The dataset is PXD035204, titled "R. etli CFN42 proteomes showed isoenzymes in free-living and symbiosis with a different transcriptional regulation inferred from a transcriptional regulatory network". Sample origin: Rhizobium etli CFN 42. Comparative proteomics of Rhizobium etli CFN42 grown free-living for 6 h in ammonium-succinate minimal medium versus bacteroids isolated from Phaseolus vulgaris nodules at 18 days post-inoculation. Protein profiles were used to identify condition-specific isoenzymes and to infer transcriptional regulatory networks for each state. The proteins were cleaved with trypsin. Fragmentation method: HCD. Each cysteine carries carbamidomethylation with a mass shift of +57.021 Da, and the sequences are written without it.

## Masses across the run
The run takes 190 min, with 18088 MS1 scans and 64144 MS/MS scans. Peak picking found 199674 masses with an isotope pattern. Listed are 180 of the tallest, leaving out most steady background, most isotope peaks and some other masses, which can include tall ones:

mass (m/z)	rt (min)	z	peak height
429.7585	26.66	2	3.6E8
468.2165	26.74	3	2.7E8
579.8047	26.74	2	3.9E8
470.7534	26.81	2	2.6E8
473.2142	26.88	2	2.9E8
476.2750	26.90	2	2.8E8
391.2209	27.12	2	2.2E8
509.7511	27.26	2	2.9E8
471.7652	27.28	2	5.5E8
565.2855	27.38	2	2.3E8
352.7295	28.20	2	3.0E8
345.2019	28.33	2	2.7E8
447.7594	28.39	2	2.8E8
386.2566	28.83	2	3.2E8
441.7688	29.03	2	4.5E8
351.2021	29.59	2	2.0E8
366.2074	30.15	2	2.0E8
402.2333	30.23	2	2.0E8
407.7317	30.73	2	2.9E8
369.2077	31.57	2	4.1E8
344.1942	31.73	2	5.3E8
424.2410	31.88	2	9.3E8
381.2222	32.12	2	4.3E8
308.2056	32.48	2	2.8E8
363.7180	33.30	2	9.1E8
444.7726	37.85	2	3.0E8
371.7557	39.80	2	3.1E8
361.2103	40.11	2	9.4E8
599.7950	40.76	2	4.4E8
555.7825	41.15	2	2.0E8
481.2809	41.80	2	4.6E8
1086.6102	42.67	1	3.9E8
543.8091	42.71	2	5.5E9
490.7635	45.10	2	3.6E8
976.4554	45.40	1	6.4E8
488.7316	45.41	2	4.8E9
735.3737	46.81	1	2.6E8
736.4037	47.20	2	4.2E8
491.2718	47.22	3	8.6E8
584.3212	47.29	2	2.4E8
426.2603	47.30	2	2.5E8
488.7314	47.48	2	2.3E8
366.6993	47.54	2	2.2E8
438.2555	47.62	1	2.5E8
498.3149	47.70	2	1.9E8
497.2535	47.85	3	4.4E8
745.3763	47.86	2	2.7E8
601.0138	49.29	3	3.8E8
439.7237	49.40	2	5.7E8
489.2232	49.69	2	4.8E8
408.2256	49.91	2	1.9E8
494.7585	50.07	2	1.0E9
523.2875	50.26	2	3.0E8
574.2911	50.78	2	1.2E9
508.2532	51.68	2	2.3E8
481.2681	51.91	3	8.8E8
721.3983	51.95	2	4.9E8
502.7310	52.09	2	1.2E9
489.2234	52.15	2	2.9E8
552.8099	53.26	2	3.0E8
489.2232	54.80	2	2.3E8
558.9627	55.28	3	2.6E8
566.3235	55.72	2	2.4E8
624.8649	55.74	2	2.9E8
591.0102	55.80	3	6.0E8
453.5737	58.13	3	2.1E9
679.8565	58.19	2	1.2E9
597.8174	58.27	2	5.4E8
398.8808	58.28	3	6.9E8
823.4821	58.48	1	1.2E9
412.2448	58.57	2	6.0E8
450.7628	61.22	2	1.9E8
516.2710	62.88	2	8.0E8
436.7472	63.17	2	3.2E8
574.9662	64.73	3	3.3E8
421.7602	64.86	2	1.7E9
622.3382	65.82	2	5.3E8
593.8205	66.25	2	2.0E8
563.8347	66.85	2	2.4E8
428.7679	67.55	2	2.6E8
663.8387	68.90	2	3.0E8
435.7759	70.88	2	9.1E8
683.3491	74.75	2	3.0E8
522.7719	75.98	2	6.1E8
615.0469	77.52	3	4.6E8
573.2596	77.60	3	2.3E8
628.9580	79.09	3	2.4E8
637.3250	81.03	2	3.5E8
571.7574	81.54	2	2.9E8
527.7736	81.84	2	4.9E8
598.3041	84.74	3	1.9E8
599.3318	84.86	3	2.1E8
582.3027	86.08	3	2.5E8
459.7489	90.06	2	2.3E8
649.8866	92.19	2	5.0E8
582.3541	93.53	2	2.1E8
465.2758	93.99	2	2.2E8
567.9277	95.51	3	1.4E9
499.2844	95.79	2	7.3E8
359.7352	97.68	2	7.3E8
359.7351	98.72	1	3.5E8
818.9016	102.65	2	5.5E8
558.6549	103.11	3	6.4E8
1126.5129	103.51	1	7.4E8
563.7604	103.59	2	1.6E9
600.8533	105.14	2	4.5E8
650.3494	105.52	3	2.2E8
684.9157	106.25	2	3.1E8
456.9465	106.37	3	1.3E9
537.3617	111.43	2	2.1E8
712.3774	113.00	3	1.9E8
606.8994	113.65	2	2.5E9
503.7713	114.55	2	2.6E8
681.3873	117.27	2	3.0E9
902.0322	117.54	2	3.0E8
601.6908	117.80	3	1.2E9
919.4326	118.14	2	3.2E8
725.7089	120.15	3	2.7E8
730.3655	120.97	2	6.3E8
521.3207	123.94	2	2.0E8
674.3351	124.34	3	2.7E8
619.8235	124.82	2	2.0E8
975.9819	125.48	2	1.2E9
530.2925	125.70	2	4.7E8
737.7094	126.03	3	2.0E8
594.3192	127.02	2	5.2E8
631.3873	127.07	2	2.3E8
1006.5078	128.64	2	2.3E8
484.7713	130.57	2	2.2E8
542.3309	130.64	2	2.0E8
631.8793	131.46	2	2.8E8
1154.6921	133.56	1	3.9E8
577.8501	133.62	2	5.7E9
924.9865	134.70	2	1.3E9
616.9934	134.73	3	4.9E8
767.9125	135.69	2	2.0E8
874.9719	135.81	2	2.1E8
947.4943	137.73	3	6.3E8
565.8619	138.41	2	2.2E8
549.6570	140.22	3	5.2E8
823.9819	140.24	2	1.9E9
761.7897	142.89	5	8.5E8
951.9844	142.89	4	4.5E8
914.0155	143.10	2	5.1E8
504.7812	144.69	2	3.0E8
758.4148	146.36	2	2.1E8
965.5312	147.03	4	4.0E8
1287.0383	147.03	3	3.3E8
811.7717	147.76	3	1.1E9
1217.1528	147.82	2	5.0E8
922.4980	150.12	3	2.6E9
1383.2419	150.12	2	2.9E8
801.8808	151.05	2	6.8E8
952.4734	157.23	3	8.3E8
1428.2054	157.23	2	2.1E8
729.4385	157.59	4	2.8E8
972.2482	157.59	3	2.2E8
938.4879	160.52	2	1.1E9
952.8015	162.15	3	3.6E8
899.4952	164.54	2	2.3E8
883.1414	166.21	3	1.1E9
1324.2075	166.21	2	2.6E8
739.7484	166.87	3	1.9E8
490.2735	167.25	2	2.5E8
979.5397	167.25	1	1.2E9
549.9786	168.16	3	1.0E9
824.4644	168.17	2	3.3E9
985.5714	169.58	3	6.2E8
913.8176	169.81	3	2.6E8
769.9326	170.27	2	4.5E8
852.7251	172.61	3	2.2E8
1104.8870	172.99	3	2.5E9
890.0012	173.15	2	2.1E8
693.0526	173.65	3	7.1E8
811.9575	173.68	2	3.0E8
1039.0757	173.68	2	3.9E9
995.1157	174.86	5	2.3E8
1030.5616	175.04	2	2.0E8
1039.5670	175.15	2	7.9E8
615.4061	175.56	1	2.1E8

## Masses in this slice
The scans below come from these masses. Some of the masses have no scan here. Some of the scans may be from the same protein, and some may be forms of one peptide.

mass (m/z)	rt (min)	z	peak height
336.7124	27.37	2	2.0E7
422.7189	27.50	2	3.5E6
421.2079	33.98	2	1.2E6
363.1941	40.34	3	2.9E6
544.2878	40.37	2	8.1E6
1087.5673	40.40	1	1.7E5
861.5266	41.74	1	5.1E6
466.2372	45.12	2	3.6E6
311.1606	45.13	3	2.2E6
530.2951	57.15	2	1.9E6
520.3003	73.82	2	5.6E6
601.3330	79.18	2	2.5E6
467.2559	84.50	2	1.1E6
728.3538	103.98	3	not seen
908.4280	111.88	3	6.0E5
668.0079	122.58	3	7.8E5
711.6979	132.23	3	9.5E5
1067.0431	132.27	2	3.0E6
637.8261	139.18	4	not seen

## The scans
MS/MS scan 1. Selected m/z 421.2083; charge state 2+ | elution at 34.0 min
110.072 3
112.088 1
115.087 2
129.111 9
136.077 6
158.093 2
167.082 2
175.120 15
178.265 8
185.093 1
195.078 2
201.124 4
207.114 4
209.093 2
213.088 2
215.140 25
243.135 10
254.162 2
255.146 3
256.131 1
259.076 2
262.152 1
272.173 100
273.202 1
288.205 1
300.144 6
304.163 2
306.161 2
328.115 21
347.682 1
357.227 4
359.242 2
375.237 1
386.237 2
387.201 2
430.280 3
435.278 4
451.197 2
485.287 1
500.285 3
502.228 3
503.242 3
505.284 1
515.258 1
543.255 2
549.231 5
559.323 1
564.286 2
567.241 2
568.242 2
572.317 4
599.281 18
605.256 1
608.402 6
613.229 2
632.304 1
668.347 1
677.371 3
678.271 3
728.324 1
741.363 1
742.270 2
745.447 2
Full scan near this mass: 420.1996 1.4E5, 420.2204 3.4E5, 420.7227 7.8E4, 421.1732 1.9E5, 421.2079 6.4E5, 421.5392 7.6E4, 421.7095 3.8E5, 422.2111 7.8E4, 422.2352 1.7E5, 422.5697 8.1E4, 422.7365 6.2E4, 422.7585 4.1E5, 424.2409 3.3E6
Labelled peaks: [(175.120, "y1 +R"), (272.173, "y2 +P"), (387.201, "y3 +D"), (502.228, "y4 +D"), (599.281, "y5 +P"), (300.144, "y5(2+)"), (728.324, "y6 +E"), (243.135, "b2 +IE"), (158.093, "y1-NH3"), (254.162, "y2-H2O"), (255.146, "y2-NH3"), (215.140, "a2"), (185.093, "int(PD-CO)"), (213.088, "int(PD)"), (328.115, "int(PDD)"), (112.088, "immonium R-NH3")]
Candidate: IEPDDPR
Chance of being right: 99%
From: Probable transcriptional regulator protein, LacI family (RHE_CH02462, Q2K7E7)

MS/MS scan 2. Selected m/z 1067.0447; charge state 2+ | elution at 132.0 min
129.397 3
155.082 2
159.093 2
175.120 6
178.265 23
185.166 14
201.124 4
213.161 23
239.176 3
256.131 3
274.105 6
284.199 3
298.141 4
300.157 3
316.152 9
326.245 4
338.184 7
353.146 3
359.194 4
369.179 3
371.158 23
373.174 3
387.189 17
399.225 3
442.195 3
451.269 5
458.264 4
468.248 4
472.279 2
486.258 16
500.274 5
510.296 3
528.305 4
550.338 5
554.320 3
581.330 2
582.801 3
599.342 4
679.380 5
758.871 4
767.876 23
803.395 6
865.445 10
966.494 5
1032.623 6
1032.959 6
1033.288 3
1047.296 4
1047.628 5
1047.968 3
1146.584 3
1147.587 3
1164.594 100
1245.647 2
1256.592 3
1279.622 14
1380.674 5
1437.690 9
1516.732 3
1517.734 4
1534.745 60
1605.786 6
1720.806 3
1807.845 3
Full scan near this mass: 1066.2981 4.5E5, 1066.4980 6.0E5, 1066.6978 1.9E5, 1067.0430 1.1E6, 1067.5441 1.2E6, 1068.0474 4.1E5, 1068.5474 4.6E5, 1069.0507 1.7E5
Labelled peaks: [(175.120, "y1 +R"), (338.184, "y2 +Y"), (451.269, "y3 +I"), (550.338, "y4 +V"), (679.380, "y5 +E"), (865.445, "y7 +GE"), (966.494, "y8 +T"), (1164.594, "y10 +PT"), (582.801, "y10(2+)"), (1279.622, "y11 +D"), (1380.674, "y12 +T"), (1437.690, "y13 +G"), (1534.745, "y14 +P"), (767.876, "y14(2+)"), (1605.786, "y15 +A"), (803.395, "y15(2+)"), (1720.806, "y16 +D"), (1807.845, "y17 +S"), (213.161, "b2 +LV"), (326.245, "b3 +I"), (528.305, "b5 +SD"), (599.342, "b6 +A"), (1146.584, "y10-H2O"), (1516.732, "y14-H2O"), (758.871, "y14-H2O(2+)"), (510.296, "b5-H2O"), (581.330, "b6-H2O"), (185.166, "a2"), (155.082, "int(PG)"), (201.124, "int(IS)"), (256.131, "int(PGT)"), (274.105, "int(SDA)"), (298.141, "int(ISD-H2O)"), (300.157, "int(PTT)"), (316.152, "int(ISD)"), (371.158, "int(SDAP)"), (387.189, "int(ISDA)"), (1147.587, "y10-H2O 13C"), (1517.734, "y14-H2O 13C")]
Candidate: LVISDAPGTDPTTGEEVIYR
Chance of being right: 99%
From: Hypothetical conserved protein (RHE_CH04039, Q2K303)

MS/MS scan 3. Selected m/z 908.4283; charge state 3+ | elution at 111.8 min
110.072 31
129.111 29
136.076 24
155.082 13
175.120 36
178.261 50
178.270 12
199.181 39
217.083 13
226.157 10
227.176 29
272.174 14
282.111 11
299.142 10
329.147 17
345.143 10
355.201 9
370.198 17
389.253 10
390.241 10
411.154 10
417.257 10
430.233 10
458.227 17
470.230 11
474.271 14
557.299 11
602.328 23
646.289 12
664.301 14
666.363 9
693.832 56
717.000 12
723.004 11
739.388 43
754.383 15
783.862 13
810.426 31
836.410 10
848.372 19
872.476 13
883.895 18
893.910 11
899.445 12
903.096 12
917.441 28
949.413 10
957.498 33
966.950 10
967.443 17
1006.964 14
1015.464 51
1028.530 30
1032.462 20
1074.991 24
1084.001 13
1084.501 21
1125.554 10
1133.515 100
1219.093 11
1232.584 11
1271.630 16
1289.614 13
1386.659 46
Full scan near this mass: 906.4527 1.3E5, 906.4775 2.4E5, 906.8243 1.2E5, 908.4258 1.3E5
Labelled peaks: [(175.120, "y1 +R"), (474.271, "y4 +AVE"), (602.328, "y5 +Q"), (739.388, "y6 +H"), (370.198, "y6(2+)"), (810.426, "y7 +A"), (957.498, "y8 +F"), (1028.530, "y9 +A"), (1271.630, "y11 +NE"), (1386.659, "y12 +D"), (693.832, "y12(2+)"), (966.950, "y16(2+)"), (1015.464, "y17(2+) +P"), (1084.001, "y18(2+) +H"), (1133.515, "y19(2+) +V"), (836.410, "y22(3+) +AGL"), (217.083, "b2 +TD"), (345.143, "b4 +AG"), (458.227, "b5 +L"), (557.299, "b6 +V"), (783.862, "b14(2+)"), (848.372, "b15(2+) +E"), (883.895, "b16(2+) +A"), (1006.964, "y17-NH3(2+)"), (1074.991, "y18-H2O(2+)"), (430.233, "a5"), (110.072, "immonium H"), (1084.501, "y18(2+) 13C")]
Candidate: TDAGLVHPFHDFDNEAFAHQAVER
Chance of being right: 99%
From: Probable transcriptional regulator protein, LacI family (RHE_CH02462, Q2K7E7)

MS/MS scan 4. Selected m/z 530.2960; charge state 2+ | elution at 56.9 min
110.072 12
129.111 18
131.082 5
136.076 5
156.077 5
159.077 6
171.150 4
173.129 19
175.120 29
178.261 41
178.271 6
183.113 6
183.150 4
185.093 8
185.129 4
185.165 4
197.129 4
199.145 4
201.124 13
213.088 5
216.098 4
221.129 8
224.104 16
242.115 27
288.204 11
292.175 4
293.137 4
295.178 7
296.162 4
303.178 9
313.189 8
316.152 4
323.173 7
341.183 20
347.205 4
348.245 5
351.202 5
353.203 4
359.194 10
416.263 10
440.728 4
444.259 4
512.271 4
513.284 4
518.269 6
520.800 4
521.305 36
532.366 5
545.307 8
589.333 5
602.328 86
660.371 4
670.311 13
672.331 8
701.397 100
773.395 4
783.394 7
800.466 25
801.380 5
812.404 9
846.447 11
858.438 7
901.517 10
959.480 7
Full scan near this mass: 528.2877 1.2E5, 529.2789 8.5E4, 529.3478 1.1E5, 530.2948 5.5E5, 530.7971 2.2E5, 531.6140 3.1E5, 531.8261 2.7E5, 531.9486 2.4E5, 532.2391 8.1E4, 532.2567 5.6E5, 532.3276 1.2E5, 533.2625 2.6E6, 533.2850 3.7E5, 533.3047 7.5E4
Labelled peaks: [(175.120, "y1 +R"), (303.178, "y2 +Q"), (416.263, "y3 +I"), (545.307, "y4 +E"), (602.328, "y5 +G"), (701.397, "y6 +V"), (351.202, "y6(2+)"), (800.466, "y7 +V"), (901.517, "y8 +T"), (159.077, "b2 +GT"), (359.194, "b4 +TV"), (242.115, "b3-H2O"), (341.183, "b4-H2O"), (131.082, "a2"), (171.150, "int(VV-CO)"), (173.129, "int(TV-CO)"), (183.113, "int(TV-H2O)"), (199.145, "int(VV)"), (201.124, "int(TV)")]
Candidate: GTTVVGEIQR
Chance of being right: 99%
From: Transport secretion system IV, VirB10 protein (virB10a, Q2K2E3)

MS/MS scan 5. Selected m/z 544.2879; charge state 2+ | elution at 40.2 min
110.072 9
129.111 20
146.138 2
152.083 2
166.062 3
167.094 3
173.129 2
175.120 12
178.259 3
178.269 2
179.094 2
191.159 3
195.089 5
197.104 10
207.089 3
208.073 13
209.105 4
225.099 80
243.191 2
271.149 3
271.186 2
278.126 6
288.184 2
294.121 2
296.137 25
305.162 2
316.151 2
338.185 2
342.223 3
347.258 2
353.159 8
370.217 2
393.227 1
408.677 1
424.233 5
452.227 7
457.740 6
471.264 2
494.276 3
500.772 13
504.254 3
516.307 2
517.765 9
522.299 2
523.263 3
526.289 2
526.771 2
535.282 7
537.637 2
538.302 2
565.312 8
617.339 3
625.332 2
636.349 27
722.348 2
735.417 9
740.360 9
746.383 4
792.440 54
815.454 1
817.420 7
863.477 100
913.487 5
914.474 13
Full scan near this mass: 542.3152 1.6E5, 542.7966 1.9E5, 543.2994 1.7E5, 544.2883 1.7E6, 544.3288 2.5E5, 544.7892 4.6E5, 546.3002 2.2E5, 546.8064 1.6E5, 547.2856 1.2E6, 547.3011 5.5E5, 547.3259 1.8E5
Labelled peaks: [(175.120, "y1 +R"), (393.227, "y3 +AF"), (494.276, "y4 +T"), (565.312, "y5 +A"), (636.349, "y6 +A"), (735.417, "y7 +V"), (792.440, "y8 +G"), (863.477, "y9 +A"), (500.772, "y10(2+) +H"), (225.099, "b2 +SH"), (296.137, "b3 +A"), (353.159, "b4 +G"), (452.227, "b5 +V"), (523.263, "b6 +A"), (305.162, "y2-NH3"), (207.089, "b2-H2O"), (278.126, "b3-H2O"), (197.104, "a2"), (424.233, "a5"), (535.282, "precursor-H2O(2+)"), (209.105, "int(HA)"), (110.072, "immonium H")]
Candidate: SHAGVAATAFR
Chance of being right: 99%
From: Aspartokinase (lysC, Q2K3S9)

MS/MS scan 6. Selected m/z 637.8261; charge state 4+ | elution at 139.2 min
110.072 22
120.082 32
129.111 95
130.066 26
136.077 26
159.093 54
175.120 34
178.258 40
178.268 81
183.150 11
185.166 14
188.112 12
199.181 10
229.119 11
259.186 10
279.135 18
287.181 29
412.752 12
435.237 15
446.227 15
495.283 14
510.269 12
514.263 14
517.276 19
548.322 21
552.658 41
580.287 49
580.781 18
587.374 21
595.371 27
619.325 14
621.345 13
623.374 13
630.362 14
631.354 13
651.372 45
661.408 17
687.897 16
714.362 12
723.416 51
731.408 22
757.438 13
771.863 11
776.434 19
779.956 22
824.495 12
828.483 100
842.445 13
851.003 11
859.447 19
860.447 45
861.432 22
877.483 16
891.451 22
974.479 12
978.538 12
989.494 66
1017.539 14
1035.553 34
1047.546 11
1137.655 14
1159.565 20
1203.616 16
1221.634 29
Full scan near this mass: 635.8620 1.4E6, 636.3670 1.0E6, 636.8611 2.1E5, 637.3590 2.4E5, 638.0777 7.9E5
Labelled peaks: [(279.135, "y2 +PY"), (435.237, "y3 +R"), (548.322, "y4 +I"), (661.408, "y5 +L"), (776.434, "y6 +D"), (877.483, "y7 +T"), (978.538, "y8 +T"), (1035.553, "y9 +G"), (1221.634, "y10 +W"), (859.447, "b8"), (1159.565, "b10 +WN"), (580.287, "b10(2+)"), (1017.539, "y9-H2O"), (1203.616, "y10-H2O"), (514.263, "b9-H2O(2+)"), (185.166, "a2"), (110.072, "immonium H"), (136.077, "immonium Y"), (159.093, "immonium W")]
Candidate: VIHHVDASWNPAWGTTDLIRPY
Chance of being right: 99%
From: Hypothetical conserved protein (RHE_CH04039, Q2K303)

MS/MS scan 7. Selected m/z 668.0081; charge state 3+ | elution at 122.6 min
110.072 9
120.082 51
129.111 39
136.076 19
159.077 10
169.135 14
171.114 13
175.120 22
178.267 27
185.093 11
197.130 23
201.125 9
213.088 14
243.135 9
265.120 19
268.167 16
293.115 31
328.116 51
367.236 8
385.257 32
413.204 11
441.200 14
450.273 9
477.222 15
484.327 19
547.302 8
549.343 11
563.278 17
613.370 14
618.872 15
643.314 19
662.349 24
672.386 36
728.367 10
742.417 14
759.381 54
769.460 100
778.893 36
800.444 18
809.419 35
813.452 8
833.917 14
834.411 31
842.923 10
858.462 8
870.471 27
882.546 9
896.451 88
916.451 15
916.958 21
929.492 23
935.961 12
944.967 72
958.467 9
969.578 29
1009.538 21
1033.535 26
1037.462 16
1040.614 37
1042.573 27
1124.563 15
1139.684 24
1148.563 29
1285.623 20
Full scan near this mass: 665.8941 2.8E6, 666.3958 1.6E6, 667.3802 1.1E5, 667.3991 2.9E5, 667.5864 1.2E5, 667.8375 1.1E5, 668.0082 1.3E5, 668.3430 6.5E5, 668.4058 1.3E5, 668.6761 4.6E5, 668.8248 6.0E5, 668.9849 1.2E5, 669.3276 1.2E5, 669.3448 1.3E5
Labelled peaks: [(175.120, "y1 +R"), (385.257, "y3 +PL"), (484.327, "y4 +V"), (613.370, "y5 +E"), (742.417, "y6 +E"), (813.452, "y7 +A"), (870.471, "y8 +G"), (1033.535, "y9 +Y"), (1148.563, "y10 +D"), (1285.623, "y11 +H"), (643.314, "y11(2+)"), (728.367, "y13(2+) +GL"), (778.893, "y14(2+) +T"), (842.923, "y15(2+) +Q"), (916.451, "y16(2+) +F"), (944.967, "y17(2+) +G"), (171.114, "b2 +IG"), (833.917, "y15-H2O(2+)"), (834.411, "y15-NH3(2+)"), (935.961, "y17-H2O(2+)"), (110.072, "immonium H"), (120.082, "immonium F"), (136.076, "immonium Y"), (916.958, "y16(2+) 13C")]
Candidate: IGFQTGLHDYGAEEVPLR
Chance of being right: 99%
From: Probable transcriptional regulator protein, LacI family (RHE_CH02462, Q2K7E7)
Likely interfering peptide: DPDLSFVEATSR (2+), giving b2 213.088, b3 328.116, b4 441.200, y5 563.278, y6 662.349, y7 809.419, y8 896.451, y9 1009.538, y10 1124.563

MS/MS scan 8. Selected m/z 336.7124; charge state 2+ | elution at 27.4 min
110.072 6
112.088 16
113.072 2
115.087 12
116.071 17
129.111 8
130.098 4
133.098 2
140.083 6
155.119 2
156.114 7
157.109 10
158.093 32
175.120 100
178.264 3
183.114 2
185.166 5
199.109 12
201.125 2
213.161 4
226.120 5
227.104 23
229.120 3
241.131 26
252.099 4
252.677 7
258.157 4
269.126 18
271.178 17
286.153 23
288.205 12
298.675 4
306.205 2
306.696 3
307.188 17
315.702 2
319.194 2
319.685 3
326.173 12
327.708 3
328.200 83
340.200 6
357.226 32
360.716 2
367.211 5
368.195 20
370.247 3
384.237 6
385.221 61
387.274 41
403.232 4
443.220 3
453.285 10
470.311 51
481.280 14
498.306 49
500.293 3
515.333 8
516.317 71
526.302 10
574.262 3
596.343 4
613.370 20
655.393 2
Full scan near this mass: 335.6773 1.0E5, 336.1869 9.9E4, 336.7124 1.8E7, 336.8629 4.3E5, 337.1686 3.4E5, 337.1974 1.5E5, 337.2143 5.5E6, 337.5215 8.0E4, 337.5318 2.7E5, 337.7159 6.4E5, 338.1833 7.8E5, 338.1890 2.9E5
Labelled peaks: no assignments
Candidate: no reliable match

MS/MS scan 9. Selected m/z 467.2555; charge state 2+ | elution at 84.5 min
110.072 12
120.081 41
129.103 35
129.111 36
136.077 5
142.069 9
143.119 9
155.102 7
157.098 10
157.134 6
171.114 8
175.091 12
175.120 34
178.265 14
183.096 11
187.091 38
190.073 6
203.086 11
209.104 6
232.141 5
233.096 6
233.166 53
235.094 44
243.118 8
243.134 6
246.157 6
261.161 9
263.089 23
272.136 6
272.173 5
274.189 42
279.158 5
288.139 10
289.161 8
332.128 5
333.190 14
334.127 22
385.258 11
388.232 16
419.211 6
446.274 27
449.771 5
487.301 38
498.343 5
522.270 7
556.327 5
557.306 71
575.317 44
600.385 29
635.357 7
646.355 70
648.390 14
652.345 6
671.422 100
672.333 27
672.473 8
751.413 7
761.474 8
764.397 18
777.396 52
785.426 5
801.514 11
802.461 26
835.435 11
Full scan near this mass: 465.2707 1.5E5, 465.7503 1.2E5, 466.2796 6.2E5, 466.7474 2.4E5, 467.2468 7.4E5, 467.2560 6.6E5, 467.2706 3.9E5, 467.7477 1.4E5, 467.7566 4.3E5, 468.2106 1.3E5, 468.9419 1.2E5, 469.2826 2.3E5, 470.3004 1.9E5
Labelled peaks: [(175.120, "y1 +R"), (289.161, "y2 +N"), (388.232, "y3 +V"), (487.301, "y4 +V"), (600.385, "y5 +L"), (671.422, "y6 +A"), (802.461, "y7 +M"), (263.089, "b2 +MM"), (334.127, "b3 +A"), (272.136, "y2-NH3"), (235.094, "a2")]
Candidate: MMALVVNR
Chance of being right: 99%
From: Hypothetical conserved protein (RHE_CH04039, Q2K303)
Likely interfering peptide: GVMAELTGR (2+), giving b2 157.098, y2 232.141, b3 288.139, y3 333.190, y4 446.274, y5 575.317, y6 646.355, y7 777.396

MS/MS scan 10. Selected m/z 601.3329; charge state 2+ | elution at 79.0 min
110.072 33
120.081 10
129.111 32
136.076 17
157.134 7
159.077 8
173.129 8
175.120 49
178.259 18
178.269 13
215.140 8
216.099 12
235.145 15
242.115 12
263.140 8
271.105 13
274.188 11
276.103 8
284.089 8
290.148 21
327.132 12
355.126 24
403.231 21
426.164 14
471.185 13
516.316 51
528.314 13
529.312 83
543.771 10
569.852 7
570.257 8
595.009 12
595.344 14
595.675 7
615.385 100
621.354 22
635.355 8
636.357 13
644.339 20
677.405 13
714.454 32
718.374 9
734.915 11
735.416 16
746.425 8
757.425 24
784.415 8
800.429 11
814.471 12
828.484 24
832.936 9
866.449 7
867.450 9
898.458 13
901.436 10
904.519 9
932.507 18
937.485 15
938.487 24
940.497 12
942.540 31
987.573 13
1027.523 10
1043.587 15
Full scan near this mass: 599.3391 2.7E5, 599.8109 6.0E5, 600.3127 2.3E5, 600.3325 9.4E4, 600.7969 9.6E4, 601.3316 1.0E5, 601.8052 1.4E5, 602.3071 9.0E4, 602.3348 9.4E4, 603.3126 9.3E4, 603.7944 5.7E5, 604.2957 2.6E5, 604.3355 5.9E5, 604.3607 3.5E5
Labelled peaks: [(175.120, "y1 +R"), (290.148, "y2 +D"), (403.231, "y3 +L"), (516.316, "y4 +L"), (615.385, "y5 +V"), (714.454, "y6 +V"), (942.540, "y8 +NN"), (1043.587, "y9 +T"), (159.077, "b2 +GT"), (242.115, "b3-H2O"), (471.185, "b5-NH3"), (570.257, "b6-NH3")]
Candidate: GTTNNVVLLDR
Chance of being right: 99%
From: Transport secretion system IV, VirB10 protein (virB10a, Q2K2E3)

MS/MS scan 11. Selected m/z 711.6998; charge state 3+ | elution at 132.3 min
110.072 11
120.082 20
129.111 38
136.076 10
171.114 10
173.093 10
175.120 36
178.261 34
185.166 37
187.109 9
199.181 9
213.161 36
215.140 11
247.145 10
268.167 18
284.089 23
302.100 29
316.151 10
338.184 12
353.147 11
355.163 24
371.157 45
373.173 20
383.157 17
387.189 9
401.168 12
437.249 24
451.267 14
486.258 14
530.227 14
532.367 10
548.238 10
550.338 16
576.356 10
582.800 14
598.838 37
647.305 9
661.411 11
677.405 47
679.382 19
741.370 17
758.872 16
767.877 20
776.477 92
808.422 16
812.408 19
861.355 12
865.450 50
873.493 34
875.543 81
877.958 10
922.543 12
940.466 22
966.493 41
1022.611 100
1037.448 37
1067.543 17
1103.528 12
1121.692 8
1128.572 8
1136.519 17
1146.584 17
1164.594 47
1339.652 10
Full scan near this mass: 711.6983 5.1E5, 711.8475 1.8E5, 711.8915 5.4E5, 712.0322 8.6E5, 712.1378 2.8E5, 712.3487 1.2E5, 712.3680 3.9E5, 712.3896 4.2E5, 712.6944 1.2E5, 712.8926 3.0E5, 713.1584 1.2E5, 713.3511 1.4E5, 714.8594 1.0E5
The same neutral mass as scan 2, in a different charge state and at about the same time. Shared peaks include scan 2's y3, y4, y5, y7, y8, y10, y10(2+) and y14(2+).
Labelled peaks: [(175.120, "y1 +R"), (338.184, "y2 +Y"), (451.267, "y3 +I"), (550.338, "y4 +V"), (679.382, "y5 +E"), (808.422, "y6 +E"), (865.450, "y7 +G"), (966.493, "y8 +T"), (1067.543, "y9 +T"), (1164.594, "y10 +P"), (582.800, "y10(2+)"), (767.877, "y14(2+)"), (213.161, "b2 +LV"), (1146.584, "y10-H2O"), (758.872, "y14-H2O(2+)"), (185.166, "a2"), (316.151, "int(ISD)"), (371.157, "int(SDAP)"), (387.189, "int(ISDA)"), (136.076, "immonium Y")]
Candidate: LVISDAPGTDPTTGEEVIYR
Chance of being right: 99%
From: Hypothetical conserved protein (RHE_CH04039, Q2K303)

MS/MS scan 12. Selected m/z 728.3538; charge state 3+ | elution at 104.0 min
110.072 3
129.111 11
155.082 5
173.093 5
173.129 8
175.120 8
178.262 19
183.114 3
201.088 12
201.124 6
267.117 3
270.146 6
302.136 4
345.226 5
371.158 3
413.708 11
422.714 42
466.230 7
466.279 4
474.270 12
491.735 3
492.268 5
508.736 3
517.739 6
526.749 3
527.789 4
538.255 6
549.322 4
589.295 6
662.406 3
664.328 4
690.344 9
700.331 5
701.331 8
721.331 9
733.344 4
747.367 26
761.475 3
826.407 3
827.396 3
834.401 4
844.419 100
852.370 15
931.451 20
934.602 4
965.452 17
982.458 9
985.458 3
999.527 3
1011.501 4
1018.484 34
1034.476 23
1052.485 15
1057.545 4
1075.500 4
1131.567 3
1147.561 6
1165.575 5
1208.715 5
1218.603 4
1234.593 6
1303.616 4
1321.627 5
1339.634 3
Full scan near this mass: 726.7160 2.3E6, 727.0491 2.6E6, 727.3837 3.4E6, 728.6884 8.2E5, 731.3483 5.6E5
Labelled peaks: [(175.120, "y1 +R"), (345.226, "y3 +LG"), (474.270, "y4 +E"), (589.295, "y5 +D"), (690.344, "y6 +T"), (747.367, "y7 +G"), (844.419, "y8 +P"), (422.714, "y8(2+)"), (931.451, "y9 +S"), (466.230, "y9(2+)"), (1018.484, "y10 +S"), (1131.567, "y11 +L"), (1218.603, "y12 +S"), (201.088, "b2 +AE"), (302.136, "b3 +T"), (721.331, "b7"), (852.370, "b8 +M"), (965.452, "b9 +I"), (1052.485, "b10 +S"), (526.749, "b10(2+)"), (1165.575, "b11 +L"), (1339.634, "b13 +SS"), (826.407, "y8-H2O"), (827.396, "y8-NH3"), (413.708, "y8-H2O(2+)"), (1034.476, "b10-H2O"), (517.739, "b10-H2O(2+)"), (1147.561, "b11-H2O"), (1234.593, "b12-H2O"), (1321.627, "b13-H2O"), (173.093, "a2"), (155.082, "int(PG)"), (173.129, "int(IS-CO)"), (183.114, "int(IS-H2O)"), (201.124, "int(IS)"), (371.158, "int(PGTD)"), (664.328, "int(PNHAMI)"), (110.072, "immonium H")]
Candidate: AETPNHAMISLSSPGTDELGR
Chance of being right: 99%
From: Transport secretion system IV, VirB10 protein (virB10a, Q2K2E3)

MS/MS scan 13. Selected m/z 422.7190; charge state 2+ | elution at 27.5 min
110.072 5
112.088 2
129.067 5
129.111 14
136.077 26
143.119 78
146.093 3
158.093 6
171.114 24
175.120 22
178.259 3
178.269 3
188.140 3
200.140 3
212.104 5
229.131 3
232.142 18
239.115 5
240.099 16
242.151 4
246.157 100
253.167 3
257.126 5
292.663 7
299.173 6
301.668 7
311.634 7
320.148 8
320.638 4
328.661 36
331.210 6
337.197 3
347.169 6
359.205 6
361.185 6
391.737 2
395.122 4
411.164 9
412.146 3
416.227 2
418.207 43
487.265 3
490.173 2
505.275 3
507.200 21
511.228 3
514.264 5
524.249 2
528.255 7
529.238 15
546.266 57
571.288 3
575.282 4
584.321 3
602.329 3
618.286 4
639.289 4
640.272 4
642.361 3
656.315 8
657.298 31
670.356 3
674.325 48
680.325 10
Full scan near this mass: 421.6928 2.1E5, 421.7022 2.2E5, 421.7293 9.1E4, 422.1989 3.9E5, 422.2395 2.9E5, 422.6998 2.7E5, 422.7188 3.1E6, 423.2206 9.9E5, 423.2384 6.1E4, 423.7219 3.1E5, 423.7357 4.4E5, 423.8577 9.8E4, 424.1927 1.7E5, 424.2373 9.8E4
Labelled peaks: [(175.120, "y1 +R"), (246.157, "y2 +A"), (361.185, "y3 +D"), (418.207, "y4 +G"), (546.266, "y5 +Q"), (674.325, "y6 +Q"), (171.114, "b2 +GL"), (299.173, "b3 +Q"), (158.093, "y1-NH3"), (229.131, "y2-NH3"), (528.255, "y5-H2O"), (529.238, "y5-NH3"), (656.315, "y6-H2O"), (657.298, "y6-NH3"), (328.661, "y6-H2O(2+)"), (143.119, "a2"), (242.151, "int(LQ)"), (257.126, "int(QQ)"), (112.088, "immonium R-NH3")]
Candidate: GLQQGDAR
Chance of being right: 99%
From: Transport secretion system IV, VirB10 protein (virB10a, Q2K2E3)
Likely interfering peptide: LREDGVR (2+), giving y3 331.210, b4 514.264, b5 571.288, y5 575.282, b6 670.356

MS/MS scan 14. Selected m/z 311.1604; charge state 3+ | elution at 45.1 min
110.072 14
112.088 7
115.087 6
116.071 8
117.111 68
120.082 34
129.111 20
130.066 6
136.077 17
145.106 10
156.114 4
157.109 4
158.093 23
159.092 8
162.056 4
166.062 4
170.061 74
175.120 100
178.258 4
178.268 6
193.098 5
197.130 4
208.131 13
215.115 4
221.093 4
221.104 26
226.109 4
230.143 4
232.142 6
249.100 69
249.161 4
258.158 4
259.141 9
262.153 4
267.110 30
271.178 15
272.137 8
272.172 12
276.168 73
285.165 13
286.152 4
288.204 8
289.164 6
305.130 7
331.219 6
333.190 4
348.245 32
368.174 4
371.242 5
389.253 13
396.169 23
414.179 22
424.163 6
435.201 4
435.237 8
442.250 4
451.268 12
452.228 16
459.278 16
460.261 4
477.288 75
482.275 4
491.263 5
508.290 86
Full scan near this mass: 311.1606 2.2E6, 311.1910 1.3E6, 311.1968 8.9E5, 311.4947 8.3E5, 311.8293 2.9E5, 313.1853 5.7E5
Labelled peaks: [(175.120, "y1 +R"), (276.168, "y2 +T"), (389.253, "y3 +L"), (333.190, "y5(2+) +FE"), (267.110, "b2 +EH"), (414.179, "b3 +F"), (157.109, "y1-H2O"), (158.093, "y1-NH3"), (258.158, "y2-H2O"), (259.141, "y2-NH3"), (371.242, "y3-H2O"), (249.100, "b2-H2O"), (396.169, "b3-H2O"), (110.072, "immonium H"), (112.088, "immonium R-NH3"), (120.082, "immonium F")]
Candidate: EHFELTR
Chance of being right: 98%
From: Hypothetical conserved protein (RHE_CH01422, Q2KAB1)

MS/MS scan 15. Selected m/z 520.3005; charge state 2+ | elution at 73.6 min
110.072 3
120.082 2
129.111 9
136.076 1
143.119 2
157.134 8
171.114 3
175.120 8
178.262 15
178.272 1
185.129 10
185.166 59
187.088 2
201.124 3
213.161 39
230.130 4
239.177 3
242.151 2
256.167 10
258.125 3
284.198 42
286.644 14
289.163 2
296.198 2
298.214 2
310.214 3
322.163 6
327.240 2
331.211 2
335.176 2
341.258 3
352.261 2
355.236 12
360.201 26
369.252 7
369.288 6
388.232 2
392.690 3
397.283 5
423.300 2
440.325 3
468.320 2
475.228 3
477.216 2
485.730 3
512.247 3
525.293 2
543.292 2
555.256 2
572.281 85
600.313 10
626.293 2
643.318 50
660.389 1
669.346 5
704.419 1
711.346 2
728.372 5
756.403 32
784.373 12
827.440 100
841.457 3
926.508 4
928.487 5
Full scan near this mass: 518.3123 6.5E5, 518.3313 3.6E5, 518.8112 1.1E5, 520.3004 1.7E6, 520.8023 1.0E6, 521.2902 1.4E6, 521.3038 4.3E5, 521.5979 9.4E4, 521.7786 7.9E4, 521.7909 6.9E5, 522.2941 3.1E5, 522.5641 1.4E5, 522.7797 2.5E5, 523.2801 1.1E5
Labelled peaks: [(175.120, "y1 +R"), (289.163, "y3 +GG"), (360.201, "y4 +A"), (475.228, "y5 +D"), (572.281, "y6 +P"), (286.644, "y6(2+)"), (643.318, "y7 +A"), (322.163, "y7(2+)"), (756.403, "y8 +L"), (827.440, "y9 +A"), (926.508, "y10 +V"), (213.161, "b2 +LV"), (284.198, "b3 +A"), (397.283, "b4 +L"), (468.320, "b5 +A"), (555.256, "y6-NH3"), (626.293, "y7-NH3"), (185.166, "a2"), (369.288, "a4"), (440.325, "a5"), (143.119, "int(VA-CO)"), (157.134, "int(AL-CO)"), (171.114, "int(VA)"), (185.129, "int(AL)"), (256.167, "int(ALA)"), (355.236, "int(VALA)")]
Candidate: LVALAPDAGGR
Chance of being right: 99%
From: Hypothetical conserved protein (RHE_CH00967, Q2KBK8)
Likely interfering peptide: ISLQGPDGVR (2+), giving b2 201.124, y3 331.211, y5 543.292, y6 600.313, y7 728.372, y8 841.457, y9 928.487

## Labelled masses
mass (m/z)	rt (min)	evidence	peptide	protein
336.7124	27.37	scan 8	unlabelled	-
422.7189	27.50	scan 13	GLQQGDAR	virB10a
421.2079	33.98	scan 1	IEPDDPR	Probable transcriptional regulator protein, LacI family (Q2K7E7)
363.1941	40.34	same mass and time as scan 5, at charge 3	SHAGVAATAFR	lysC
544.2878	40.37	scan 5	SHAGVAATAFR	lysC
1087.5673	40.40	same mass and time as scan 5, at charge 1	SHAGVAATAFR	lysC
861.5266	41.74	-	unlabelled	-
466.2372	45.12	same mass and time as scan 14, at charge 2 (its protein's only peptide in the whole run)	EHFELTR	Hypothetical conserved protein (Q2KAB1) (rests on one peptide)
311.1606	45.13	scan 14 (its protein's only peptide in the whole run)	EHFELTR	Hypothetical conserved protein (Q2KAB1) (rests on one peptide)
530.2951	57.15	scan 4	GTTVVGEIQR	virB10a
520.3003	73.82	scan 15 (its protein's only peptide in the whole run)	LVALAPDAGGR	Hypothetical conserved protein (Q2KBK8) (rests on one peptide)
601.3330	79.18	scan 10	GTTNNVVLLDR	virB10a
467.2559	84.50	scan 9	MMALVVNR	Hypothetical conserved protein (Q2K303)
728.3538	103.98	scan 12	AETPNHAMISLSSPGTDELGR	virB10a
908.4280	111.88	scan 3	TDAGLVHPFHDFDNEAFAHQAVER	Probable transcriptional regulator protein, LacI family (Q2K7E7)
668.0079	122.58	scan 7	IGFQTGLHDYGAEEVPLR	Probable transcriptional regulator protein, LacI family (Q2K7E7)
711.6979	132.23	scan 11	LVISDAPGTDPTTGEEVIYR	Hypothetical conserved protein (Q2K303)
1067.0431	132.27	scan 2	LVISDAPGTDPTTGEEVIYR	Hypothetical conserved protein (Q2K303)
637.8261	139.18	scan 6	VIHHVDASWNPAWGTTDLIRPY	Hypothetical conserved protein (Q2K303)

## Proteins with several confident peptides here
- Scans 1, 3 and 7: 3 peptides of Probable transcriptional regulator protein, LacI family (RHE_CH02462, Q2K7E7). These scans cover residues 89-95, 112-135 and 161-178 of its 292 residues.
- Scans 2, 6, 9 and 11: 3 peptides of Hypothetical conserved protein (RHE_CH04039, Q2K303). These scans cover residues 46-53, 89-110 and 117-136 of its 142 residues.
- Scans 4, 10, 12 and 13: 4 peptides of Transport secretion system IV, VirB10 protein (virB10a, Q2K2E3). These scans cover residues 204-232 and 240-260 of its 367 residues.